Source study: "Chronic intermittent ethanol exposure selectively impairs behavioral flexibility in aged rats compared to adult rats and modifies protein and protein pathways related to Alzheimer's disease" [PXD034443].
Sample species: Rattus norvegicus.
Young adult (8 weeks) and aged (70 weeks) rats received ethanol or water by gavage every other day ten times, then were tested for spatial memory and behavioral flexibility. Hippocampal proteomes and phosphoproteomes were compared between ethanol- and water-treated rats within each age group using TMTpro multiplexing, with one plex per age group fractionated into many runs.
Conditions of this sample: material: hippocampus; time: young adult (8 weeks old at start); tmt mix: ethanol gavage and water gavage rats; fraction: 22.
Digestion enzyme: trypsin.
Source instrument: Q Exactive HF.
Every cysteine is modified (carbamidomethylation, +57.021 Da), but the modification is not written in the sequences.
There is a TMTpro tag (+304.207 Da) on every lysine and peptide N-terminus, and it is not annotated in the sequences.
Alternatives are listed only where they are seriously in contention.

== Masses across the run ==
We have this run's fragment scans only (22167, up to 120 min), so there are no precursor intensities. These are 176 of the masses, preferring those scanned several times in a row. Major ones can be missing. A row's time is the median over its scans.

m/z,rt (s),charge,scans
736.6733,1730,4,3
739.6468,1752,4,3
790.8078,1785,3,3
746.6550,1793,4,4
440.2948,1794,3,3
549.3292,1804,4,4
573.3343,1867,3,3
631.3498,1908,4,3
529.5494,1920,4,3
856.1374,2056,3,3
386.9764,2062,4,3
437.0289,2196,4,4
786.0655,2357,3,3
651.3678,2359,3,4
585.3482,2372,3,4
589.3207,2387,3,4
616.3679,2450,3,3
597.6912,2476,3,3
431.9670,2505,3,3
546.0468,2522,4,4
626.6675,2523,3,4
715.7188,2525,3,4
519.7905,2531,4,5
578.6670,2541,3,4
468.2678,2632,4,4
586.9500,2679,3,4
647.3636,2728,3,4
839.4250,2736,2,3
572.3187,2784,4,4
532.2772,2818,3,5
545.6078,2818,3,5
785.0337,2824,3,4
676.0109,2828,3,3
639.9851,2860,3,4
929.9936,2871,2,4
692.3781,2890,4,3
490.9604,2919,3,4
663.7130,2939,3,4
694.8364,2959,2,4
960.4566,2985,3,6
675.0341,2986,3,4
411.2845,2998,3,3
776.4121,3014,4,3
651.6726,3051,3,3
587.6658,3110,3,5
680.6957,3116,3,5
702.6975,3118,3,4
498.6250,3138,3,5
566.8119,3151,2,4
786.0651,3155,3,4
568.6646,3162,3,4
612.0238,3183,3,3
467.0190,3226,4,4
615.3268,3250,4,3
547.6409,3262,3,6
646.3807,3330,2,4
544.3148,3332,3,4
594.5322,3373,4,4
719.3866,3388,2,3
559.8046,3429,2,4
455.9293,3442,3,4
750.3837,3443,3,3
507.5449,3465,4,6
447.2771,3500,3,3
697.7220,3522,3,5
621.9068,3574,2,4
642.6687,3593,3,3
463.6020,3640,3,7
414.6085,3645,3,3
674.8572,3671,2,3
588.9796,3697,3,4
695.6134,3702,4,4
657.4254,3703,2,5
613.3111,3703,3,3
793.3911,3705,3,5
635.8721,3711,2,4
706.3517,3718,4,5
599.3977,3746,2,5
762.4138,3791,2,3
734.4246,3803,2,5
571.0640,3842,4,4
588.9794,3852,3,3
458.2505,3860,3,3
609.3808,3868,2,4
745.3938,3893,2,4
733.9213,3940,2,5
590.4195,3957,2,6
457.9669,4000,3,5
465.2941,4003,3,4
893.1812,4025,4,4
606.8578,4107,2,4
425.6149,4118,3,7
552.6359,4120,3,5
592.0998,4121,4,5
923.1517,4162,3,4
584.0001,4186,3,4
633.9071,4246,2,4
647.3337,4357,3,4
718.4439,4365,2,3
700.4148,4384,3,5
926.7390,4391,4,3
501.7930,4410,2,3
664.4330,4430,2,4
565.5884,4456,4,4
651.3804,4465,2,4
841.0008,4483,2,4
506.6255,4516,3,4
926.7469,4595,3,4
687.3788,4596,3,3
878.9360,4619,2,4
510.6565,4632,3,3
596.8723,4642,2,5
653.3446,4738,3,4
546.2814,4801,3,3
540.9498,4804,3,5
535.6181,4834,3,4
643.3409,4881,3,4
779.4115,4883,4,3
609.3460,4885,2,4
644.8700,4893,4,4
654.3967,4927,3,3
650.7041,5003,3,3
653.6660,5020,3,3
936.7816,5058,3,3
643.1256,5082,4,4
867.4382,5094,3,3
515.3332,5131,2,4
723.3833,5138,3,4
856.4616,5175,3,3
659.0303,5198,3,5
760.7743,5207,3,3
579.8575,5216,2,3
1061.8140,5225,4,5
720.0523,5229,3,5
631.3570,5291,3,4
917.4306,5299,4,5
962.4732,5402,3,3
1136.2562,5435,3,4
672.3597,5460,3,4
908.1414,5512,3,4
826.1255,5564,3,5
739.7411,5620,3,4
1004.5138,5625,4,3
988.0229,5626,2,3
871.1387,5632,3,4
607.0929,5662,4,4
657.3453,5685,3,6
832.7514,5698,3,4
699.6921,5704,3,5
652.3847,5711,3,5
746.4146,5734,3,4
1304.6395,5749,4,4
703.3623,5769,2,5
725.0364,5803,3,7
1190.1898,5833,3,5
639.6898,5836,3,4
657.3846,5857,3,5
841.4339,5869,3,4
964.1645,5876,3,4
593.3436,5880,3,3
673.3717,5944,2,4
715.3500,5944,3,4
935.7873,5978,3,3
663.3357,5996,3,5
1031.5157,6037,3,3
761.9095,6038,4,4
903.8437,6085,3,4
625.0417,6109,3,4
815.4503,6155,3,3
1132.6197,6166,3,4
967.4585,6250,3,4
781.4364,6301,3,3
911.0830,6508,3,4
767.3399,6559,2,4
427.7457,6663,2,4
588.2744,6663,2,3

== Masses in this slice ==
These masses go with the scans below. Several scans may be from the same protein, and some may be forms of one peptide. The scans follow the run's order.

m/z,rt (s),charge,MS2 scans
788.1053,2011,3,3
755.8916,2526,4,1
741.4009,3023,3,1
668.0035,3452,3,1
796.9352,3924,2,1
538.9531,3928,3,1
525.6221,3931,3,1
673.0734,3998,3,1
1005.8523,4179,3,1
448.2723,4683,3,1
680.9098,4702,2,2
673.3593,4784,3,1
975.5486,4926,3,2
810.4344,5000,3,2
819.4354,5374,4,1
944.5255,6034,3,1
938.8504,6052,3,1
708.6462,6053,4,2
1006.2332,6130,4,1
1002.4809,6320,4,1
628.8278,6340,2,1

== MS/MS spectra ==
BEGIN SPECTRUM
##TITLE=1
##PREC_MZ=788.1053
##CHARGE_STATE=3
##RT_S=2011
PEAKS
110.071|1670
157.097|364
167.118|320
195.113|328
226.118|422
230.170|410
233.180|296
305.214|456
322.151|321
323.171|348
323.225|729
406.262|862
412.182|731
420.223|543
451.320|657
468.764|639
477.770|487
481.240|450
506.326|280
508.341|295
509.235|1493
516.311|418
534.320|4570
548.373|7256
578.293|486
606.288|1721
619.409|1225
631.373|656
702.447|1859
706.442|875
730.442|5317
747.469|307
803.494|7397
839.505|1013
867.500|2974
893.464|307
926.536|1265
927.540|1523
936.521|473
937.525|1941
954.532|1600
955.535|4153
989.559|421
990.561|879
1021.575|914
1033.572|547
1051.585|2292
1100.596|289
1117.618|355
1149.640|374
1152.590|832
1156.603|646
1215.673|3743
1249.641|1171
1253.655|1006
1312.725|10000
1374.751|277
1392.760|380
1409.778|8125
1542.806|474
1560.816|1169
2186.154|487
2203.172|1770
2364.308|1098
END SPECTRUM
Potential peptides: no peptide assigned

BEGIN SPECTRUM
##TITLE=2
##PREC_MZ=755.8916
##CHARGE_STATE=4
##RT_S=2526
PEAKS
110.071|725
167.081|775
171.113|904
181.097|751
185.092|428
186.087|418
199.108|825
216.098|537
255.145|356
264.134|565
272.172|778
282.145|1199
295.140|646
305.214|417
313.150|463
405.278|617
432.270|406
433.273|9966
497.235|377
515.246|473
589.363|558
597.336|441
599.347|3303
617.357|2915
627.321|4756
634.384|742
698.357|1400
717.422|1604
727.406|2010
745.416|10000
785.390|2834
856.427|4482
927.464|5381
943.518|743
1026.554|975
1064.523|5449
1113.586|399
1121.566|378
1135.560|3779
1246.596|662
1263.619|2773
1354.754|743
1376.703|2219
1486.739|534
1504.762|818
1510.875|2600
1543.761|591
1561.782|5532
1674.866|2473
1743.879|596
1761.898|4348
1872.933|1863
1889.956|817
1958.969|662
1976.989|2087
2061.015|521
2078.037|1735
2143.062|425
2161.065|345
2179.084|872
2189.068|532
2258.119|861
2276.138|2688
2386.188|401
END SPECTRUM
Potential peptides:
- QPSQPTTSQSLGQLQAHAASAPGSNPR, 99%
From: Isoform 2 of Synaptotagmin-7 (Syt7, Q62747-2) (or a close relative)
Ions assigned:
ion	m/z
immonium H	110.071
internal PS-H2O	167.081
internal LG	171.113
internal PT-H2O	181.097
internal PS	185.092
internal GQ	186.087
internal PT	199.108
internal SQ	216.098
y2-NH3	255.145
y2	272.172
internal PSQ-H2O	295.140
intact tag	305.214
internal PSQ	313.150
a1	405.278
b1	433.273
internal PTTSQ	515.246
a3	589.363
b3-H2O	599.347
b3	617.357
y6	627.321
y7	698.357
a4	717.422
b4-H2O	727.406
b4	745.416
y8	785.390
y9	856.427
y10	927.464
b6	943.518
b7-H2O	1026.554
y11	1064.523
b8-H2O	1113.586
y12	1135.560
y13-NH3	1246.596
y13	1263.619
y14	1376.703
y15-H2O	1486.739
y15	1504.762
y16-H2O	1543.761
y16	1561.782
y17	1674.866
y18-H2O	1743.879
y18	1761.898
y19-NH3	1872.933
y19	1889.956
y20-H2O	1958.969
y20	1976.989
y21-NH3	2061.015
y21	2078.037
y22-H2O	2161.065
y22	2179.084
y23-H2O	2258.119
y23	2276.138
y24-H2O	2386.188

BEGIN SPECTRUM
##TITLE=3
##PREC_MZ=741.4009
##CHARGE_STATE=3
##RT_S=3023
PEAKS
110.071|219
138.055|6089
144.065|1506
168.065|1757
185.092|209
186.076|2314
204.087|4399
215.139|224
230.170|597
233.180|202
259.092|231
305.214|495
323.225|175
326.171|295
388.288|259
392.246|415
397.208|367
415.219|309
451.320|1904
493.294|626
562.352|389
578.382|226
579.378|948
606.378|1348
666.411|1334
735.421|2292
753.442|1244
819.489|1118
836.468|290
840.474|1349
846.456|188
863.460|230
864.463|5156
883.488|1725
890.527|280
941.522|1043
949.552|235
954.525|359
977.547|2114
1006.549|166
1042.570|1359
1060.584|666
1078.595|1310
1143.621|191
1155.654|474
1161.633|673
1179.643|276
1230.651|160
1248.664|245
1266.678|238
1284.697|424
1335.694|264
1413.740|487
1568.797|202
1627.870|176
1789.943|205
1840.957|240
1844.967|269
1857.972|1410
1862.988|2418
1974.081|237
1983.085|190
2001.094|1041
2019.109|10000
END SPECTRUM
Potential peptides:
- STIEEITTSSSQK and O-linked sugar of composition HexNAc1 (+203.079 Da), position not fixed by the fragments, 90%
From: Alpha-internexin (Ina, P23565)
Ions assigned:
ion	m/z
oxonium HexNAc fragment	138.055
oxonium HexNAc fragment	144.065
oxonium HexNAc-2H2O	168.065
oxonium HexNAc-H2O	186.076
oxonium HexNAc	204.087
internal TI	215.139
internal EE	259.092
intact tag	305.214
b1	392.246
y1	451.320
b2	493.294
y2-NH3	562.352
a3	578.382
y2	579.378
b3	606.378
y3	666.411
b4	735.421
y4	753.442
a5	836.468
y5	840.474
b5-H2O	846.456
b5	864.463
y6	941.522
a6	949.552
b6	977.547
y7	1042.570
b7-H2O	1060.584
b7	1078.595
y8	1155.654
b8-H2O	1161.633
b8	1179.643
b9-H2O	1248.664
b9	1266.678
y9	1284.697
b10-H2O	1335.694
y10	1413.740
b12	1568.797
y12	1627.870
Y0	2019.109

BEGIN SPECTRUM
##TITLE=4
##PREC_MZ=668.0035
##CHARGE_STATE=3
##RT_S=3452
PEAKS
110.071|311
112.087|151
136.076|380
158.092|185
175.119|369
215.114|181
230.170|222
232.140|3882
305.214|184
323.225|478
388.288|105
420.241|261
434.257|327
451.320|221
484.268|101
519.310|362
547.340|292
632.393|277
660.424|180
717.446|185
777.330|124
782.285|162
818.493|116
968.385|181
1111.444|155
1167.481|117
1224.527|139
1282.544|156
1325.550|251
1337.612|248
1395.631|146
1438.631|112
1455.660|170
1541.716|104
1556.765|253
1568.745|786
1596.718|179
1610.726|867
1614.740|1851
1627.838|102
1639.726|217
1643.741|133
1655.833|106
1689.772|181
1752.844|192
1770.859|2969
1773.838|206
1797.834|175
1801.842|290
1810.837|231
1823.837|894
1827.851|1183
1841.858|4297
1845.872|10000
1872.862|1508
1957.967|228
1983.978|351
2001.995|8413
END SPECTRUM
Potential peptides: no reliable match

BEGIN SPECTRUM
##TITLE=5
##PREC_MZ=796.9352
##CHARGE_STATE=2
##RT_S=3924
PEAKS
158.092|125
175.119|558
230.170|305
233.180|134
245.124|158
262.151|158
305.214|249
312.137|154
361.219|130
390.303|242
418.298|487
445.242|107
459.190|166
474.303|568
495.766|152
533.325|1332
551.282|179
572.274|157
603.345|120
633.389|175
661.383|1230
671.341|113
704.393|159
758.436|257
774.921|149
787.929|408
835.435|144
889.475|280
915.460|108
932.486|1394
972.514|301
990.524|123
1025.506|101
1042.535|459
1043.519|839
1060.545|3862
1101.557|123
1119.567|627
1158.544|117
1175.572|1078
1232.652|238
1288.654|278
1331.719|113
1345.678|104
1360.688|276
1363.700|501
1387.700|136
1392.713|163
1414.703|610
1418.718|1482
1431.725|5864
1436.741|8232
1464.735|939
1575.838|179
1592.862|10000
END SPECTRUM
Potential peptides:
- LDQPMTEIVSR, 99%
From: Ubiquitin-like modifier-activating enzyme 1 (Uba1, Q5U300)
Ions assigned:
ion	m/z
y1-NH3	158.092
y1	175.119
y2-NH3	245.124
y2	262.151
intact tag	305.214
y3	361.219
a1	390.303
b1	418.298
internal PMTE	459.190
y4	474.303
b2	533.325
internal PMTEI	572.274
y5	603.345
a3	633.389
b3	661.383
internal PMTEIV	671.341
y6	704.393
b4	758.436
p-H2O²⁺	787.929
y7	835.435
b5	889.475
y8-NH3	915.460
y8	932.486
b6-H2O	972.514
b6	990.524
y9-H2O	1042.535
y9-NH3	1043.519
y9	1060.545
b7-H2O	1101.557
b7	1119.567
y10-NH3	1158.544
y10	1175.572
b8	1232.652
b9	1331.719
p	1592.862

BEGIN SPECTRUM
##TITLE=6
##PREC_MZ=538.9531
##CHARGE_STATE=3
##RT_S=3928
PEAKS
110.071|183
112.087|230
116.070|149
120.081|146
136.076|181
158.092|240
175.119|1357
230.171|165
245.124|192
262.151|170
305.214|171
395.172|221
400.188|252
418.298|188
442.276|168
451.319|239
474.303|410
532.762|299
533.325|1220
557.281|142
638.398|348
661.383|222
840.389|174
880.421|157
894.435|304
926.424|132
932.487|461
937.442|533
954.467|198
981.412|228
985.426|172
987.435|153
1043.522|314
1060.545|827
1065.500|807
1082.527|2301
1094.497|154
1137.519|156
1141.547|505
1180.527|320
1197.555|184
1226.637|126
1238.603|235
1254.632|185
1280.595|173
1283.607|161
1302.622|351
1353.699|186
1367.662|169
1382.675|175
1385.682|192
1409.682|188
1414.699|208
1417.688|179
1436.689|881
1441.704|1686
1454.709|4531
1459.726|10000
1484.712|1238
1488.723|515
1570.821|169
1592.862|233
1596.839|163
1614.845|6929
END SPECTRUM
Compared with scan 5, this peptide measures about 21.98 Da heavier. Recurring here: scan 5's b1, b2, b3, y1, y2 and y4. Shifted by that mass: scan 5's b7 to 1141.547, b8 to 1254.632, b9 to 1353.699, y8 to 954.467, y9 to 1082.527.
Potential peptides:
- LDQPMTEIVSR plus a sodium ion in place of a proton (+21.982 Da), site not determined, 90%
From: Ubiquitin-like modifier-activating enzyme 1 (Uba1, Q5U300)
Ions assigned:
ion	m/z
immonium R-NH3	112.087
y1-NH3	158.092
y1	175.119
y2-NH3	245.124
y2	262.151
intact tag	305.214
b1	418.298
y4	474.303
y9-H2O²⁺	532.762
b2	533.325
b3	661.383
y7-NH3	840.389
y8-NH3	937.442
y8	954.467
y9-NH3	1065.500
y9	1082.527
b7	1141.547
y10-NH3	1180.527
y10	1197.555
a8	1226.637
b8	1254.632
b9	1353.699
p	1614.845

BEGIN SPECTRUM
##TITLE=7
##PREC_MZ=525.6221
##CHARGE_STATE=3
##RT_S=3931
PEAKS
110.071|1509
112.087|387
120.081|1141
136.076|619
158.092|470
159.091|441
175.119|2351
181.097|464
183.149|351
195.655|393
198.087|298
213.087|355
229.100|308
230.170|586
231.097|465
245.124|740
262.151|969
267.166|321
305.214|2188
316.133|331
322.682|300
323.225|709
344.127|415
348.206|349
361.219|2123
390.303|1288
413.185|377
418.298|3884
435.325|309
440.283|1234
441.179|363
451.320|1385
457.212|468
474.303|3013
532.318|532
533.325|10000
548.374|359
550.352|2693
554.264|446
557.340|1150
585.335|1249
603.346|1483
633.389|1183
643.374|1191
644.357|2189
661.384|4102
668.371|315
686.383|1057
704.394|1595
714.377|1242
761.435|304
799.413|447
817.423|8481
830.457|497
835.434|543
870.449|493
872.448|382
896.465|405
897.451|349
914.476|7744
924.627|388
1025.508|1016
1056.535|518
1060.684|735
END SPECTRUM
Potential peptides: unknown

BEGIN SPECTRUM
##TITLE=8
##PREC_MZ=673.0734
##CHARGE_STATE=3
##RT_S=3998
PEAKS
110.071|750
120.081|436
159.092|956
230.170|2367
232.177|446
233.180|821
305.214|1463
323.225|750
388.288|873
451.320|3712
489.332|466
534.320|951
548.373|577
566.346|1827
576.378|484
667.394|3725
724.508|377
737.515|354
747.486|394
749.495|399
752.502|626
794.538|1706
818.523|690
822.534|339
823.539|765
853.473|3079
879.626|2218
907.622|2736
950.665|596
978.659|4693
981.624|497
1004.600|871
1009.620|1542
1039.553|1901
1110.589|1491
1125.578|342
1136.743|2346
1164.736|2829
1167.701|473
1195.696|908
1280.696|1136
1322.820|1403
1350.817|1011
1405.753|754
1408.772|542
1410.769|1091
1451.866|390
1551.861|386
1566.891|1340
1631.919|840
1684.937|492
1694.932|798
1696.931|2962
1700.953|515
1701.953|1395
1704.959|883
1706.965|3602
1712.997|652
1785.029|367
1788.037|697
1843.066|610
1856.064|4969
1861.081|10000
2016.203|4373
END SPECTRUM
Potential peptides:
- KGIAWWTDK, 99%
From: Cell cycle control protein 50A (Tmem30a, Q6AY41)
Ions assigned:
ion	m/z
immonium W	159.092
intact tag	305.214
y1	451.320
y2	566.346
y3	667.394
b1	737.515
b2	794.538
y4	853.473
a3	879.626
b3	907.622
a4	950.665
b4	978.659
y5	1039.553
y6	1110.589
a5	1136.743
b5	1164.736
y8	1280.696
a6	1322.820
b6	1350.817
b7	1451.866
b8	1566.891

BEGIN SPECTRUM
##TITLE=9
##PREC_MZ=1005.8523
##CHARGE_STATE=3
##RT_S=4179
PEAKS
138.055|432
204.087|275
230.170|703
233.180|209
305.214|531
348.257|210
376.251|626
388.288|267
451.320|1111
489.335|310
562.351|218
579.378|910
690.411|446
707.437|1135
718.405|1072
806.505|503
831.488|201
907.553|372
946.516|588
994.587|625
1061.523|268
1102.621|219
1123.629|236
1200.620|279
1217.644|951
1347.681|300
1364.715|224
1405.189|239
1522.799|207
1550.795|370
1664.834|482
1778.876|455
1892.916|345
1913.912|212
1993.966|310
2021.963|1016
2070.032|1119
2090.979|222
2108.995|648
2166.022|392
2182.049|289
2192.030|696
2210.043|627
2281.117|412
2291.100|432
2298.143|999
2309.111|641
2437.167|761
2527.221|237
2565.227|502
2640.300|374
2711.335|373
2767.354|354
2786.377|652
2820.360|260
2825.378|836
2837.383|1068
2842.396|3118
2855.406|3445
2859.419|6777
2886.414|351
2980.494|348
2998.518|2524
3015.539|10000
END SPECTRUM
Potential peptides:
- AINDLDRDFWNNNESTVQQK, 99%
From: Isoform 2 of Synaptotagmin-7 (Syt7, Q62747-2) (or a close relative)
Ions assigned:
ion	m/z
intact tag	305.214
a1	348.257
b1	376.251
y1	451.320
b2	489.335
y2-NH3	562.351
y2	579.378
y3-NH3	690.411
y3	707.437
b4	718.405
y4	806.505
b5	831.488
y5	907.553
b6	946.516
y6	994.587
b7	1102.621
y7	1123.629
b8-NH3	1200.620
b8	1217.644
b9-NH3	1347.681
b9	1364.715
a10	1522.799
b10	1550.795
b11	1664.834
b12	1778.876
b13	1892.916
a14	1993.966
b14	2021.963
y14	2070.032
b15-H2O	2090.979
b15	2108.995
a16	2182.049
b16-H2O	2192.030
b16	2210.043
y16-NH3	2281.117
b17-H2O	2291.100
y16	2298.143
b17	2309.111
b18	2437.167
y18	2527.221
b19	2565.227
y19	2640.300
p	3015.539

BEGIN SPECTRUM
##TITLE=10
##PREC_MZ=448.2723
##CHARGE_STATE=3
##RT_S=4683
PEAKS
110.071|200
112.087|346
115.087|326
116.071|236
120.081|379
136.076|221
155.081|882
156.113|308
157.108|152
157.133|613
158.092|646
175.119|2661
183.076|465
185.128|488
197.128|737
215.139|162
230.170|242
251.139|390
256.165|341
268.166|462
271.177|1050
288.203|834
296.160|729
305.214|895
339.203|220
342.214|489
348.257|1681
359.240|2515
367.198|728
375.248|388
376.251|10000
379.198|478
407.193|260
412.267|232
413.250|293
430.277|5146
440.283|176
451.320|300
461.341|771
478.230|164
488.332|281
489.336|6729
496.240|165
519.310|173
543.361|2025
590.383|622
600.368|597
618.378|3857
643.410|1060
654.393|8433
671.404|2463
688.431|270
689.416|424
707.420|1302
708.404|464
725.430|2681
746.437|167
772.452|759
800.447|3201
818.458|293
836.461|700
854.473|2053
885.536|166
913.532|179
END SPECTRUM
Potential peptides:
- ALEAE[Dehydrated]LAALR, 90%
From: Alpha-internexin (Ina, P23565)
Ions assigned:
ion	m/z
immonium R-NH3	112.087
internal AE[Dehydrated]-CO	155.081
y1-H2O	157.108
internal LA-CO	157.133
y1-NH3	158.092
y1	175.119
internal AE[Dehydrated]	183.076
internal LA	185.128
internal LAA	256.165
y2-NH3	271.177
y2	288.203
internal AE[Dehydrated]L	296.160
intact tag	305.214
y3-NH3	342.214
a1	348.257
y3	359.240
internal AE[Dehydrated]LA	367.198
b1	376.251
y4-H2O	412.267
y4-NH3	413.250
y4	430.277
a2	461.341
b2	489.336
y5	543.361
a3	590.383
b3-H2O	600.368
b3	618.378
y6	654.393
b4-H2O	671.404
b4	689.416
y7-H2O	707.420
y7-NH3	708.404
y7	725.430
a5	772.452
b5	800.447
y8-H2O	836.461
y8	854.473
a6	885.536
b6	913.532

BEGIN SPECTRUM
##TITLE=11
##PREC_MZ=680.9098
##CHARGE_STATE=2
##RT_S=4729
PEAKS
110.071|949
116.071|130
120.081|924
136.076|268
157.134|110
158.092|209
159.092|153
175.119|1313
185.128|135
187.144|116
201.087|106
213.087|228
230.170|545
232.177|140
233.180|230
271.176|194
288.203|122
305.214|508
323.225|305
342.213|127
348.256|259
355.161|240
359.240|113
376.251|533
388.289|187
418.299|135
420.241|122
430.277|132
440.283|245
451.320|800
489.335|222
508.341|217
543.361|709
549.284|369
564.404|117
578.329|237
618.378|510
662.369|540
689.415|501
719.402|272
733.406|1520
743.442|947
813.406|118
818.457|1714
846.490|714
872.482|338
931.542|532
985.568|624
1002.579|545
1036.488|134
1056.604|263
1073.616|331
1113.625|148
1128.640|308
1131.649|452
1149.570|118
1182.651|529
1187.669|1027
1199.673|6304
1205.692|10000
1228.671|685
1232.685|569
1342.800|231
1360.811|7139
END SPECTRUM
Relative to scan 10, this peptide measures about 18.01 Da heavier. The peaks in common include that scan's b2, b3, b4, y1, y2, y3, y4 and y5. Shifted by that mass: scan 10's b5 to 818.457, b6 to 931.542, y7 to 743.442, y8 to 872.482.
Potential peptides:
- ALEAELAALR, 99%
From: Alpha-internexin (Ina, P23565)
Ions assigned:
ion	m/z
y1-NH3	158.092
y1	175.119
y2-NH3	271.176
y2	288.203
intact tag	305.214
y3-NH3	342.213
a1	348.256
y3	359.240
b1	376.251
y4	430.277
b2	489.335
y5	543.361
b3	618.378
b4	689.415
y7	743.442
b5	818.457
y8	872.482
b6	931.542
y9	985.568
b7	1002.579
b8	1073.616
p	1360.811

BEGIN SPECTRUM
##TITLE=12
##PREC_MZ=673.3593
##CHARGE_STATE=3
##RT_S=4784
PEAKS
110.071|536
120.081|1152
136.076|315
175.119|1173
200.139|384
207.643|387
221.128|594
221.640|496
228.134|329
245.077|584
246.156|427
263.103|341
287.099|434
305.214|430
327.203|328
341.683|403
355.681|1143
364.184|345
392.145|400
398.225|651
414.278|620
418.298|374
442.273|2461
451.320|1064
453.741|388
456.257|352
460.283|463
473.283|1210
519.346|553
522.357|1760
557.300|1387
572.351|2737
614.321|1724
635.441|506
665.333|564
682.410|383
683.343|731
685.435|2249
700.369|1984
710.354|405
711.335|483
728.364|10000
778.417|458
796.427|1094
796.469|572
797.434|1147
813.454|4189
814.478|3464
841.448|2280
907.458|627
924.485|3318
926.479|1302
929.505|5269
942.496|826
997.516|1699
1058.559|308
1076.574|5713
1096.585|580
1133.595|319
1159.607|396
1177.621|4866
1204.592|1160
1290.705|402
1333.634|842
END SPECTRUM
Potential peptides:
- HN[Deamidated]GNITFDEIVNIAR, 99%
From: Large ribosomal subunit protein uL11 (Rpl12, P23358)
Ions assigned:
ion	m/z
immonium H	110.071
immonium F	120.081
y1	175.119
internal NI-CO	200.139
b1²⁺	221.640
internal NI	228.134
internal DE	245.077
y2	246.156
internal FD	263.103
internal N[Deamidated]GN	287.099
intact tag	305.214
internal IVN	327.203
b4-H2O²⁺	355.681
internal FDE	392.145
a1	414.278
b1	442.273
y4-NH3	456.257
y4	473.283
b2	557.300
y5	572.351
b3	614.321
y6	685.435
a4	700.369
b4-H2O	710.354
b4-NH3	711.335
b4	728.364
y7-H2O	796.469
a5	813.454
y7	814.478
b5	841.448
b6-H2O	924.485
y8	929.505
b6	942.496
y9-H2O	1058.559
y9	1076.574
y10-H2O	1159.607
y10	1177.621
b8	1204.592
y11	1290.705
b9	1333.634

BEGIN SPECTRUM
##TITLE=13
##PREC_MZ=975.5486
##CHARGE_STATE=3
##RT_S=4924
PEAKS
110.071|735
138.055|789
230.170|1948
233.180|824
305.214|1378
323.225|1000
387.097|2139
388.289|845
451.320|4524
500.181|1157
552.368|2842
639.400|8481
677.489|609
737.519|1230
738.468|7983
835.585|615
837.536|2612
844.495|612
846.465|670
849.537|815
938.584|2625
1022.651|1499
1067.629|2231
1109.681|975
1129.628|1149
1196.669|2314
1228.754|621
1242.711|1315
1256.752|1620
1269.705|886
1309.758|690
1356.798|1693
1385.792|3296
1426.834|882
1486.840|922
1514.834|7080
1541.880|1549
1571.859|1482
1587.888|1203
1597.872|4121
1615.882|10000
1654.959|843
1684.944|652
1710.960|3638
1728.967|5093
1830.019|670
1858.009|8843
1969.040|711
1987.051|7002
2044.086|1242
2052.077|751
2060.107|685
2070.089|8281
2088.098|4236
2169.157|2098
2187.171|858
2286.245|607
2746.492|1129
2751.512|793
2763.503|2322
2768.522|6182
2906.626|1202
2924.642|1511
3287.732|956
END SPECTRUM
Potential peptides:
- KVGESFEETLEETVVSTK, 99%
From: Alpha-internexin (Ina, P23565)
Ions assigned:
ion	m/z
intact tag	305.214
y1	451.320
y2	552.368
y3	639.400
b1	737.519
y4	738.468
y5	837.536
y6	938.584
b4	1022.651
y7	1067.629
b5	1109.681
y8	1196.669
a6	1228.754
b6	1256.752
y9	1309.758
b7	1385.792
a8	1486.840
b8	1514.834
a9	1587.888
b9-H2O	1597.872
b9	1615.882
b10-H2O	1710.960
b10	1728.967
a11	1830.019
b11	1858.009
b12-H2O	1969.040
b12	1987.051
a13	2060.107
b13-H2O	2070.089
b13	2088.098
b14-H2O	2169.157
b14	2187.171
b15	2286.245
p	2924.642

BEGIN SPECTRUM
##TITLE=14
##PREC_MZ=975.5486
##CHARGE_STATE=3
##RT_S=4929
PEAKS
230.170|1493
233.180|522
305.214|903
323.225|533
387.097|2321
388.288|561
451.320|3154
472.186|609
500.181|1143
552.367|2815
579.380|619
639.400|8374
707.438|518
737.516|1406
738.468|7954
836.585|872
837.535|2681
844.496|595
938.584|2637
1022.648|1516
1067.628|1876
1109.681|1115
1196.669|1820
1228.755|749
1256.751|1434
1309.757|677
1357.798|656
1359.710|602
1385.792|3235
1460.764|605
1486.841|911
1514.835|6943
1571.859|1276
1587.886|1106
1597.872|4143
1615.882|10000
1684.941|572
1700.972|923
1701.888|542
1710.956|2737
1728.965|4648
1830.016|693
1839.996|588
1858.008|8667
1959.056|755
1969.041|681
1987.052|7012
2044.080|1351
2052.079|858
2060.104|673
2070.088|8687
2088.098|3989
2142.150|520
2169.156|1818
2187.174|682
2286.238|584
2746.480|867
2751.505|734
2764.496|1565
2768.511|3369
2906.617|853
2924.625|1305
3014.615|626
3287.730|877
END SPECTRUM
Same precursor as scan 13 and at about the same time. Shared peaks include that scan's y2, y3, y4, y5, y6, y7, y8 and y9.
Potential peptides:
- KVGESFEETLEETVVSTK, 99%
From: Alpha-internexin (Ina, P23565)
Ions assigned:
ion	m/z
intact tag	305.214
y1	451.320
y2	552.367
y3	639.400
b1	737.516
y4	738.468
b2	836.585
y5	837.535
y6	938.584
b4	1022.648
y7	1067.628
b5	1109.681
y8	1196.669
a6	1228.755
b6	1256.751
y9	1309.757
a7	1357.798
b7	1385.792
a8	1486.841
b8	1514.835
a9	1587.886
b9-H2O	1597.872
b9	1615.882
a10	1700.972
b10-H2O	1710.956
b10	1728.965
a11	1830.016
b11-H2O	1839.996
b11	1858.008
a12	1959.056
b12-H2O	1969.041
b12	1987.052
a13	2060.104
b13-H2O	2070.088
b13	2088.098
b14-H2O	2169.156
b14	2187.174
b15	2286.238
p	2924.625

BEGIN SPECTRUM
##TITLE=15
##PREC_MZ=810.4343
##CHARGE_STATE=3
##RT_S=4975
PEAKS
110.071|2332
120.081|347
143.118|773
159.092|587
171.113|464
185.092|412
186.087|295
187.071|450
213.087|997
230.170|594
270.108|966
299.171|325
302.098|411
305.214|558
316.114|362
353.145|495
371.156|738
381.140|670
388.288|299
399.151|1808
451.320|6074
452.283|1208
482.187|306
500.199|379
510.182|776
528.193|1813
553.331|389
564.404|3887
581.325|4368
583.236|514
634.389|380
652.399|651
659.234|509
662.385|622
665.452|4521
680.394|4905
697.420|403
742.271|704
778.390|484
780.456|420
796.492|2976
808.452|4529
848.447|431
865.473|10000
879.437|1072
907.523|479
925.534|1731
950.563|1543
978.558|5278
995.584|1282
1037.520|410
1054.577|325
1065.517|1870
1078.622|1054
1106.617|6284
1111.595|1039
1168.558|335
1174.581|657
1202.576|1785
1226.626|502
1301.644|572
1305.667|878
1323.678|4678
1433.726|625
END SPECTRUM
Potential peptides:
- FEVQGLQPN[Deamidated]GEEMTLK, 99%
From: Ubiquitin-like modifier-activating enzyme 1 (Uba1, Q5U300)
Ions assigned:
ion	m/z
immonium F	120.081
internal GL-CO	143.118
internal GL	171.113
internal PN[Deamidated]-CO	185.092
internal QG	186.087
internal GE	187.071
internal PN[Deamidated]	213.087
internal PN[Deamidated]G	270.108
internal QGL	299.171
internal N[Deamidated]GE	302.098
intact tag	305.214
internal GEE	316.114
internal PN[Deamidated]GE	399.151
y1	451.320
b1	452.283
internal PN[Deamidated]GEE	528.193
a2	553.331
y2	564.404
b2	581.325
a3	652.399
internal PN[Deamidated]GEEM	659.234
b3-H2O	662.385
y3	665.452
b3	680.394
a4	780.456
y4	796.492
b4	808.452
b5-NH3	848.447
b5	865.473
y5-H2O	907.523
y5	925.534
a6	950.563
b6	978.558
y6	1054.577
a7	1078.622
b7	1106.617
y7	1111.595
y8	1226.626
y9-H2O	1305.667
y9	1323.678
y10-H2O	1433.726

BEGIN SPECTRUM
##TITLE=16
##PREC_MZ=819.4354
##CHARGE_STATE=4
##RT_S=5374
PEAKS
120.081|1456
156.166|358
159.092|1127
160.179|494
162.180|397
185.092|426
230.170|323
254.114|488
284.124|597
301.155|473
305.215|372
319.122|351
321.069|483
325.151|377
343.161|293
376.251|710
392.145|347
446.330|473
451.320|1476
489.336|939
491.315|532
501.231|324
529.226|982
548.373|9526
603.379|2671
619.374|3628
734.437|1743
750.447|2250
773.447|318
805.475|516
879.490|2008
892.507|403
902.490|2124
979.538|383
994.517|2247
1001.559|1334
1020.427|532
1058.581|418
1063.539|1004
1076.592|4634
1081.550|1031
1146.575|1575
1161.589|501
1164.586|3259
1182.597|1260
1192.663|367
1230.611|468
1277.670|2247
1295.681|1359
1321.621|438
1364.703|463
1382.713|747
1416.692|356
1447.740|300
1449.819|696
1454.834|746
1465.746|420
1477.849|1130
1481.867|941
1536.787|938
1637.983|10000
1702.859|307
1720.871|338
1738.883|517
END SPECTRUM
Potential peptides:
- AINFEDSTLSTATTLESIPSSAGEPK, 99%
From: a variant or close relative of Isoform 2 of Synaptotagmin-7 (Syt7, Q62747-2)
Ions assigned:
ion	m/z
immonium F	120.081
internal PS	185.092
internal GEP	284.124
intact tag	305.215
internal PSSA	343.161
b1	376.251
internal FED	392.145
y1	451.320
b2	489.336
internal PSSAGE	529.226
y2	548.373
b3	603.379
y4	734.437
b4	750.447
y5	805.475
b5	879.490
y6	892.507
y7	979.538
b6	994.517
y8-H2O	1058.581
b7-H2O	1063.539
y8	1076.592
b7	1081.550
b8-H2O	1164.586
b8	1182.597
b9-H2O	1277.670
b9	1295.681
b10-H2O	1364.703
b10	1382.713
b11-H2O	1465.746
b12-H2O	1536.787
b14-H2O	1738.883

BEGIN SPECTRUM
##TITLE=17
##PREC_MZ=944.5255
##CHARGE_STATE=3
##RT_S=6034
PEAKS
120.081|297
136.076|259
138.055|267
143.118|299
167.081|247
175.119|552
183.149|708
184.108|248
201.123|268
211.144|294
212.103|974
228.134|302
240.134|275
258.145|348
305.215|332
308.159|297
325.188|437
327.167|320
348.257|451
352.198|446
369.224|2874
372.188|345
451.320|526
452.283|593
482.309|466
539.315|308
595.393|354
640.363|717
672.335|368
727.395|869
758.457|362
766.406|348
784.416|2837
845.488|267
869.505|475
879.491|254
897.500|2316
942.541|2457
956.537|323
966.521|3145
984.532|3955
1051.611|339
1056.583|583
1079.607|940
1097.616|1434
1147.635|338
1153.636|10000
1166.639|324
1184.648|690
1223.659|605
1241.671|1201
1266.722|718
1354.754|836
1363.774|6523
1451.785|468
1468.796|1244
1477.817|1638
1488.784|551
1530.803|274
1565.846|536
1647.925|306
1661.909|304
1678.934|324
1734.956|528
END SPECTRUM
Potential peptides:
- FSTSGLSISGLNPLPNPSYLLPPR, 99%
From: Alpha-internexin (Ina, P23565)
Ions assigned:
ion	m/z
immonium F	120.081
immonium Y	136.076
y1	175.119
internal PL-CO	183.149
internal NP-CO	184.108
internal LS	201.123
internal PL	211.144
internal NP	212.103
internal LN	228.134
internal SGL-H2O	240.134
internal SGL	258.145
intact tag	305.215
internal LNP	325.188
y3-NH3	352.198
y3	369.224
internal SGLN	372.188
b1	452.283
y4	482.309
b2	539.315
y5	595.393
b3	640.363
internal PNPSYL	672.335
b4	727.395
y6	758.457
b5-H2O	766.406
b5	784.416
y7	845.488
a6	869.505
b6-H2O	879.491
b6	897.500
y8	942.541
a7	956.537
b7-H2O	966.521
b7	984.532
y9	1056.583
b8-H2O	1079.607
b8	1097.616
y10	1153.636
b9-H2O	1166.639
b9	1184.648
b10-H2O	1223.659
b10	1241.671
y11	1266.722
b11	1354.754
y12	1363.774
b12	1468.796
y13	1477.817
b13	1565.846
y15	1647.925
b14-NH3	1661.909
b14	1678.934
y16	1734.956

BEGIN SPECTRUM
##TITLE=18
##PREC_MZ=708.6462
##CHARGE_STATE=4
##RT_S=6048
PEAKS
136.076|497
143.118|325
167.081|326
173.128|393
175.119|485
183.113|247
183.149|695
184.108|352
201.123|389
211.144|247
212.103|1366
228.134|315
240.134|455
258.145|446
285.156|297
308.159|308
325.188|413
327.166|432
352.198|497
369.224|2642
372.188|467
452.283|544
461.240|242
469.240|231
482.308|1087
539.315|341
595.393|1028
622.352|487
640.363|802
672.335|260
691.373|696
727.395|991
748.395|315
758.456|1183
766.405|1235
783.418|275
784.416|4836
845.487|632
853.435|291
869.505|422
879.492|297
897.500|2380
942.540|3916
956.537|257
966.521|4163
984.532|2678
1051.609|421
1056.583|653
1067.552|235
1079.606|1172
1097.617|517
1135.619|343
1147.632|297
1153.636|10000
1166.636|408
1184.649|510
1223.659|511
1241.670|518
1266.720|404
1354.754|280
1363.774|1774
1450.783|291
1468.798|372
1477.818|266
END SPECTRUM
The same neutral mass as scan 17, in a different charge state and at about the same time. The peaks in common include scan 17's y6, y7, y8, y9, y10, y11, y12 and y13.
Potential peptides:
- FSTSGLSISGLNPLPNPSYLLPPR, 99%
From: Alpha-internexin (Ina, P23565)
Ions assigned:
ion	m/z
immonium Y	136.076
internal LS-CO	173.128
y1	175.119
internal LS-H2O	183.113
internal PL-CO	183.149
internal NP-CO	184.108
internal LS	201.123
internal PL	211.144
internal NP	212.103
internal LN	228.134
internal SGL-H2O	240.134
internal SGL	258.145
internal GLN	285.156
internal LNP	325.188
y3-NH3	352.198
y3	369.224
internal SGLN	372.188
b1	452.283
internal PSYL	461.240
y4	482.308
b2	539.315
y5	595.393
b3-H2O	622.352
b3	640.363
internal PNPSYL	672.335
b4	727.395
y6	758.456
b5-H2O	766.405
b5	784.416
y7	845.487
a6	869.505
b6-H2O	879.492
b6	897.500
y8	942.540
a7	956.537
b7-H2O	966.521
b7	984.532
y9	1056.583
b8-H2O	1079.606
b8	1097.617
y10-H2O	1135.619
y10	1153.636
b9-H2O	1166.636
b9	1184.649
b10-H2O	1223.659
b10	1241.670
y11	1266.720
b11	1354.754
y12	1363.774
b12-H2O	1450.783
b12	1468.798
y13	1477.818

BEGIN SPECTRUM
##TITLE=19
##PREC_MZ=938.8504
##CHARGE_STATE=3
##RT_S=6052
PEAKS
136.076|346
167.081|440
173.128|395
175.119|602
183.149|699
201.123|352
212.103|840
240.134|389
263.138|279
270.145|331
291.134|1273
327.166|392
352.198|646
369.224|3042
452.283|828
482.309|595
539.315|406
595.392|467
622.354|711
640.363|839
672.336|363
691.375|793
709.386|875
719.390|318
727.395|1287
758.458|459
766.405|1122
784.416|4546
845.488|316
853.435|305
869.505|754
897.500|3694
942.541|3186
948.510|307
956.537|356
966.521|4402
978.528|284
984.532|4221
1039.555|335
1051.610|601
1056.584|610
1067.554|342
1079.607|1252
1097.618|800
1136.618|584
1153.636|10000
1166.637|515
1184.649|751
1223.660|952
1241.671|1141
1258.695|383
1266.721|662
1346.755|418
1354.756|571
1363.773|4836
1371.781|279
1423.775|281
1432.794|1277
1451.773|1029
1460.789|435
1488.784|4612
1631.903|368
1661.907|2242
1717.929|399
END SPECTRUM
Relative to scan 17, the neutral mass is about 17.03 Da lighter. The peaks in common include scan 17's y5, y6, y7, y8, y9, y10, y11 and y12. Moved by the same mass: that scan's b12 to 1451.773, b14 to 1661.907, y13 to 1460.789, y16 to 1717.929.
Potential peptides:
- FSTSGLSISGLN[Ammonia-loss]PLPNPSYLLPPR, 90%
From: Alpha-internexin (Ina, P23565)
Ions assigned:
ion	m/z
immonium Y	136.076
internal LS-CO	173.128
y1	175.119
internal LS	201.123
internal PN	212.103
y3-NH3	352.198
y3	369.224
b1	452.283
y4	482.309
b2	539.315
y5	595.392
b3-H2O	622.354
b3	640.363
internal PNPSYL	672.336
b4-H2O	709.386
b4	727.395
y6	758.458
b5-H2O	766.405
b5	784.416
y7	845.488
a6	869.505
b6	897.500
y8	942.541
a7	956.537
b7-H2O	966.521
b7	984.532
y9-NH3	1039.555
y9	1056.584
b8-H2O	1079.607
b8	1097.618
y10-NH3	1136.618
y10	1153.636
b9-H2O	1166.637
b9	1184.649
b10-H2O	1223.660
b10	1241.671
y11	1266.721
y12-NH3	1346.755
b11	1354.756
y12	1363.773
a12	1423.775
b12	1451.773
y13	1460.789
b14	1661.907
y16	1717.929

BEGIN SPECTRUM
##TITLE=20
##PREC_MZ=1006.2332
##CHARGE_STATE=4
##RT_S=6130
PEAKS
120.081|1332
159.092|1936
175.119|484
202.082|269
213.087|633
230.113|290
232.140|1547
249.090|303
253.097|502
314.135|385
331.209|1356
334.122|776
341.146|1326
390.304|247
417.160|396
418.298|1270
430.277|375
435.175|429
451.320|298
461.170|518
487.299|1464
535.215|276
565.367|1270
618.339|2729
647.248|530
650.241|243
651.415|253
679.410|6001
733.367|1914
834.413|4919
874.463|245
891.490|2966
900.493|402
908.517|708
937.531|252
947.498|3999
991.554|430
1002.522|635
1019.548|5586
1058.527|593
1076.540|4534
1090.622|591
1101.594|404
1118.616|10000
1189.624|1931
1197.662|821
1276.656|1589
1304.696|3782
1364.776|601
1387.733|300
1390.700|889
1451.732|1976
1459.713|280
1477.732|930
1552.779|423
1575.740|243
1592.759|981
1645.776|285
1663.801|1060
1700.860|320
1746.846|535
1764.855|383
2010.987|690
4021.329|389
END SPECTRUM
Potential peptides:
- IFNPDQVWM[Oxidation]TETIGDSGFADSNSLEITDMGVVGR, 99%
From: Isoform PACAP-R of Pituitary adenylate cyclase-activating polypeptide type I receptor (Adcyap1r1, P32215-5) (or a close relative)
Ions assigned:
ion	m/z
immonium F	120.081
immonium W	159.092
y1	175.119
internal SN	202.082
internal PD	213.087
y2	232.140
internal M[Oxidation]T	249.090
y3	331.209
internal WM[Oxidation]	334.122
internal PDQ	341.146
a1	390.304
b1	418.298
y4	430.277
y5	487.299
b2	565.367
y6	618.339
a3	651.415
b3	679.410
y7	733.367
y8	834.413
b5-NH3	874.463
b5	891.490
y9	947.498
a6	991.554
b6-NH3	1002.522
b6	1019.548
y10-H2O	1058.527
y10	1076.540
a7	1090.622
b7-NH3	1101.594
b7	1118.616
y11	1189.624
y12	1276.656
b8	1304.696
b9-CH4SO	1387.733
y13	1390.700
b9	1451.732
y14-H2O	1459.713
y14	1477.732
b10	1552.779
y15-NH3	1575.740
y15	1592.759
y16-H2O	1645.776
y16	1663.801
b12-H2O	1764.855

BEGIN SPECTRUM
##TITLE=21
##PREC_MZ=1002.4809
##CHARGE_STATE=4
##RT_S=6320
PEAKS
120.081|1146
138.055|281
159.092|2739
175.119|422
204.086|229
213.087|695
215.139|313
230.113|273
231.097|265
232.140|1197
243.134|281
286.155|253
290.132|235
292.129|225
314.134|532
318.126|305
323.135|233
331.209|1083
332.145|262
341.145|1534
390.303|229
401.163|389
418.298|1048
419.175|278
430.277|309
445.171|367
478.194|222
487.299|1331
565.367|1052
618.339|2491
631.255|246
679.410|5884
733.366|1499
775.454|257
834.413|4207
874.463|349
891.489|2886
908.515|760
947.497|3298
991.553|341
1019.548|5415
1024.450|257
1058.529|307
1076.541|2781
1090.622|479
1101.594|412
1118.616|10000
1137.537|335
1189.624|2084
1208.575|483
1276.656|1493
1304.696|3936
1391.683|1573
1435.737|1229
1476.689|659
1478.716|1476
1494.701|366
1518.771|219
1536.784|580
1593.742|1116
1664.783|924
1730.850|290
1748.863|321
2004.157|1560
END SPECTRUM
Against scan 20, this peptide measures about 15.01 Da lighter. Recurring here: that scan's y5, y6, y7, y8, y9, y10, y11 and y12.
Potential peptides:
- IFNPDQVWMTETIGDSGFADSN[Deamidated]SLEITDMGVVGR, 99%
From: Isoform PACAP-R of Pituitary adenylate cyclase-activating polypeptide type I receptor (Adcyap1r1, P32215-5) (or a close relative)
Ions assigned:
ion	m/z
immonium F	120.081
immonium W	159.092
y1	175.119
internal PD	213.087
internal TI	215.139
internal TE	231.097
y2	232.140
internal LE	243.134
internal VW	286.155
internal WM-CO	290.132
internal SGF	292.129
internal TET-H2O	314.134
internal WM	318.126
y3	331.209
internal TET	332.145
internal PDQ	341.145
a1	390.303
internal WMT-H2O	401.163
b1	418.298
internal WMT	419.175
y4	430.277
y5	487.299
b2	565.367
y6	618.339
b3	679.410
y7	733.366
y8	834.413
b5-NH3	874.463
b5	891.489
y9	947.497
a6	991.553
b6	1019.548
y10-H2O	1058.529
y10	1076.541
a7	1090.622
b7-NH3	1101.594
b7	1118.616
y11	1189.624
y12	1276.656
b8	1304.696
y13	1391.683
b9	1435.737
y14	1478.716
b10-H2O	1518.771
b10	1536.784
y15	1593.742
y16	1664.783
b12-H2O	1748.863

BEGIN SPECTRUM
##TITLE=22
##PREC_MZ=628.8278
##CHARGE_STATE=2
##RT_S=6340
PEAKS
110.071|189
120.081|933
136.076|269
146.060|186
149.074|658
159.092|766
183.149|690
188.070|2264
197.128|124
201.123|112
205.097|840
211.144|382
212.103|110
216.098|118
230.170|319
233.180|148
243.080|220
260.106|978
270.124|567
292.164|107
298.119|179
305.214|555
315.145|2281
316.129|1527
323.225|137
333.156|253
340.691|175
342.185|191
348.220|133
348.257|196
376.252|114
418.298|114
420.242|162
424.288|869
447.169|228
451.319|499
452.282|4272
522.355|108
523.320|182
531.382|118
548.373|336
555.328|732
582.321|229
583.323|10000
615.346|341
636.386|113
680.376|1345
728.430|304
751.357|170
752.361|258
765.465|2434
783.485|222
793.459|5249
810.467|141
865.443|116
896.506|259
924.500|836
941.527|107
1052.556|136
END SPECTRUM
Potential peptides:
- FMPIMQW, 99%
From: Ubiquitin-like modifier-activating enzyme 1 (Uba1, Q5U300)
Ions assigned:
ion	m/z
immonium F	120.081
immonium W	159.092
internal PI-CO	183.149
y1	205.097
internal PI	211.144
internal MQ	260.106
intact tag	305.214
y2-H2O	315.145
y2-NH3	316.129
y2	333.156
internal MPI	342.185
a1	424.288
y3-NH3	447.169
b1	452.282
a2	555.328
b2	583.323
b3	680.376
a4	765.465
b4	793.459
a5	896.506
b5	924.500
b6	1052.556

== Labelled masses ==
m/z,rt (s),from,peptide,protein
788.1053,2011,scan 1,unlabelled,-
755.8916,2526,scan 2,QPSQPTTSQSLGQLQAHAASAPGSNPR,Syt7 (or a close relative)
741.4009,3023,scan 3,"STIEEITTSSSQK, carrying O-linked sugar of composition HexNAc1 (+203.079 Da) at an undetermined site",Ina
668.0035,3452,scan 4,unlabelled,-
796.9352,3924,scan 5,LDQPMTEIVSR,Uba1
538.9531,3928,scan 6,LDQPMTEIVSR with a sodium ion in place of a proton (+21.982 Da); the site is not settled,Uba1
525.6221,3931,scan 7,unlabelled,-
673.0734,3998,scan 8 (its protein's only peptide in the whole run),KGIAWWTDK,Tmem30a (rests on one peptide)
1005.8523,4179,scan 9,AINDLDRDFWNNNESTVQQK,Syt7 (or a close relative)
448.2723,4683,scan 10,ALEAE[Dehydrated]LAALR,Ina
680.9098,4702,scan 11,ALEAELAALR,Ina
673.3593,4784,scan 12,HN[Deamidated]GNITFDEIVNIAR,Rpl12
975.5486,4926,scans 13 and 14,KVGESFEETLEETVVSTK,Ina
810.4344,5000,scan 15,FEVQGLQPN[Deamidated]GEEMTLK,Uba1
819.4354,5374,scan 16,AINFEDSTLSTATTLESIPSSAGEPK,a variant or close relative of Syt7
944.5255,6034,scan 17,FSTSGLSISGLNPLPNPSYLLPPR,Ina
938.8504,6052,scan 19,FSTSGLSISGLN[Ammonia-loss]PLPNPSYLLPPR,Ina
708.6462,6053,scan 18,FSTSGLSISGLNPLPNPSYLLPPR,Ina
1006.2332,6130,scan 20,IFNPDQVWM[Oxidation]TETIGDSGFADSNSLEITDMGVVGR,Adcyap1r1 (or a close relative)
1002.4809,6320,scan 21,IFNPDQVWMTETIGDSGFADSN[Deamidated]SLEITDMGVVGR,Adcyap1r1 (or a close relative)
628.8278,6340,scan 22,FMPIMQW,Uba1

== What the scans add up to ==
- Scans 2, 9 and 16: 3 peptides of Isoform 2 of Synaptotagmin-7 (Syt7, Q62747-2) or of its close relatives.
- Scans 3, 10, 11, 13, 14, 17, 18 and 19: 4 peptides of Alpha-internexin (Ina, P23565). These scans cover residues 121-130, 407-430, 470-487 and 492-504 of its 505 residues.
- Scans 5, 6, 15 and 22: 3 peptides of Ubiquitin-like modifier-activating enzyme 1 (Uba1, Q5U300). These scans cover residues 417-423, 958-973 and 1011-1021 of its 1058 residues.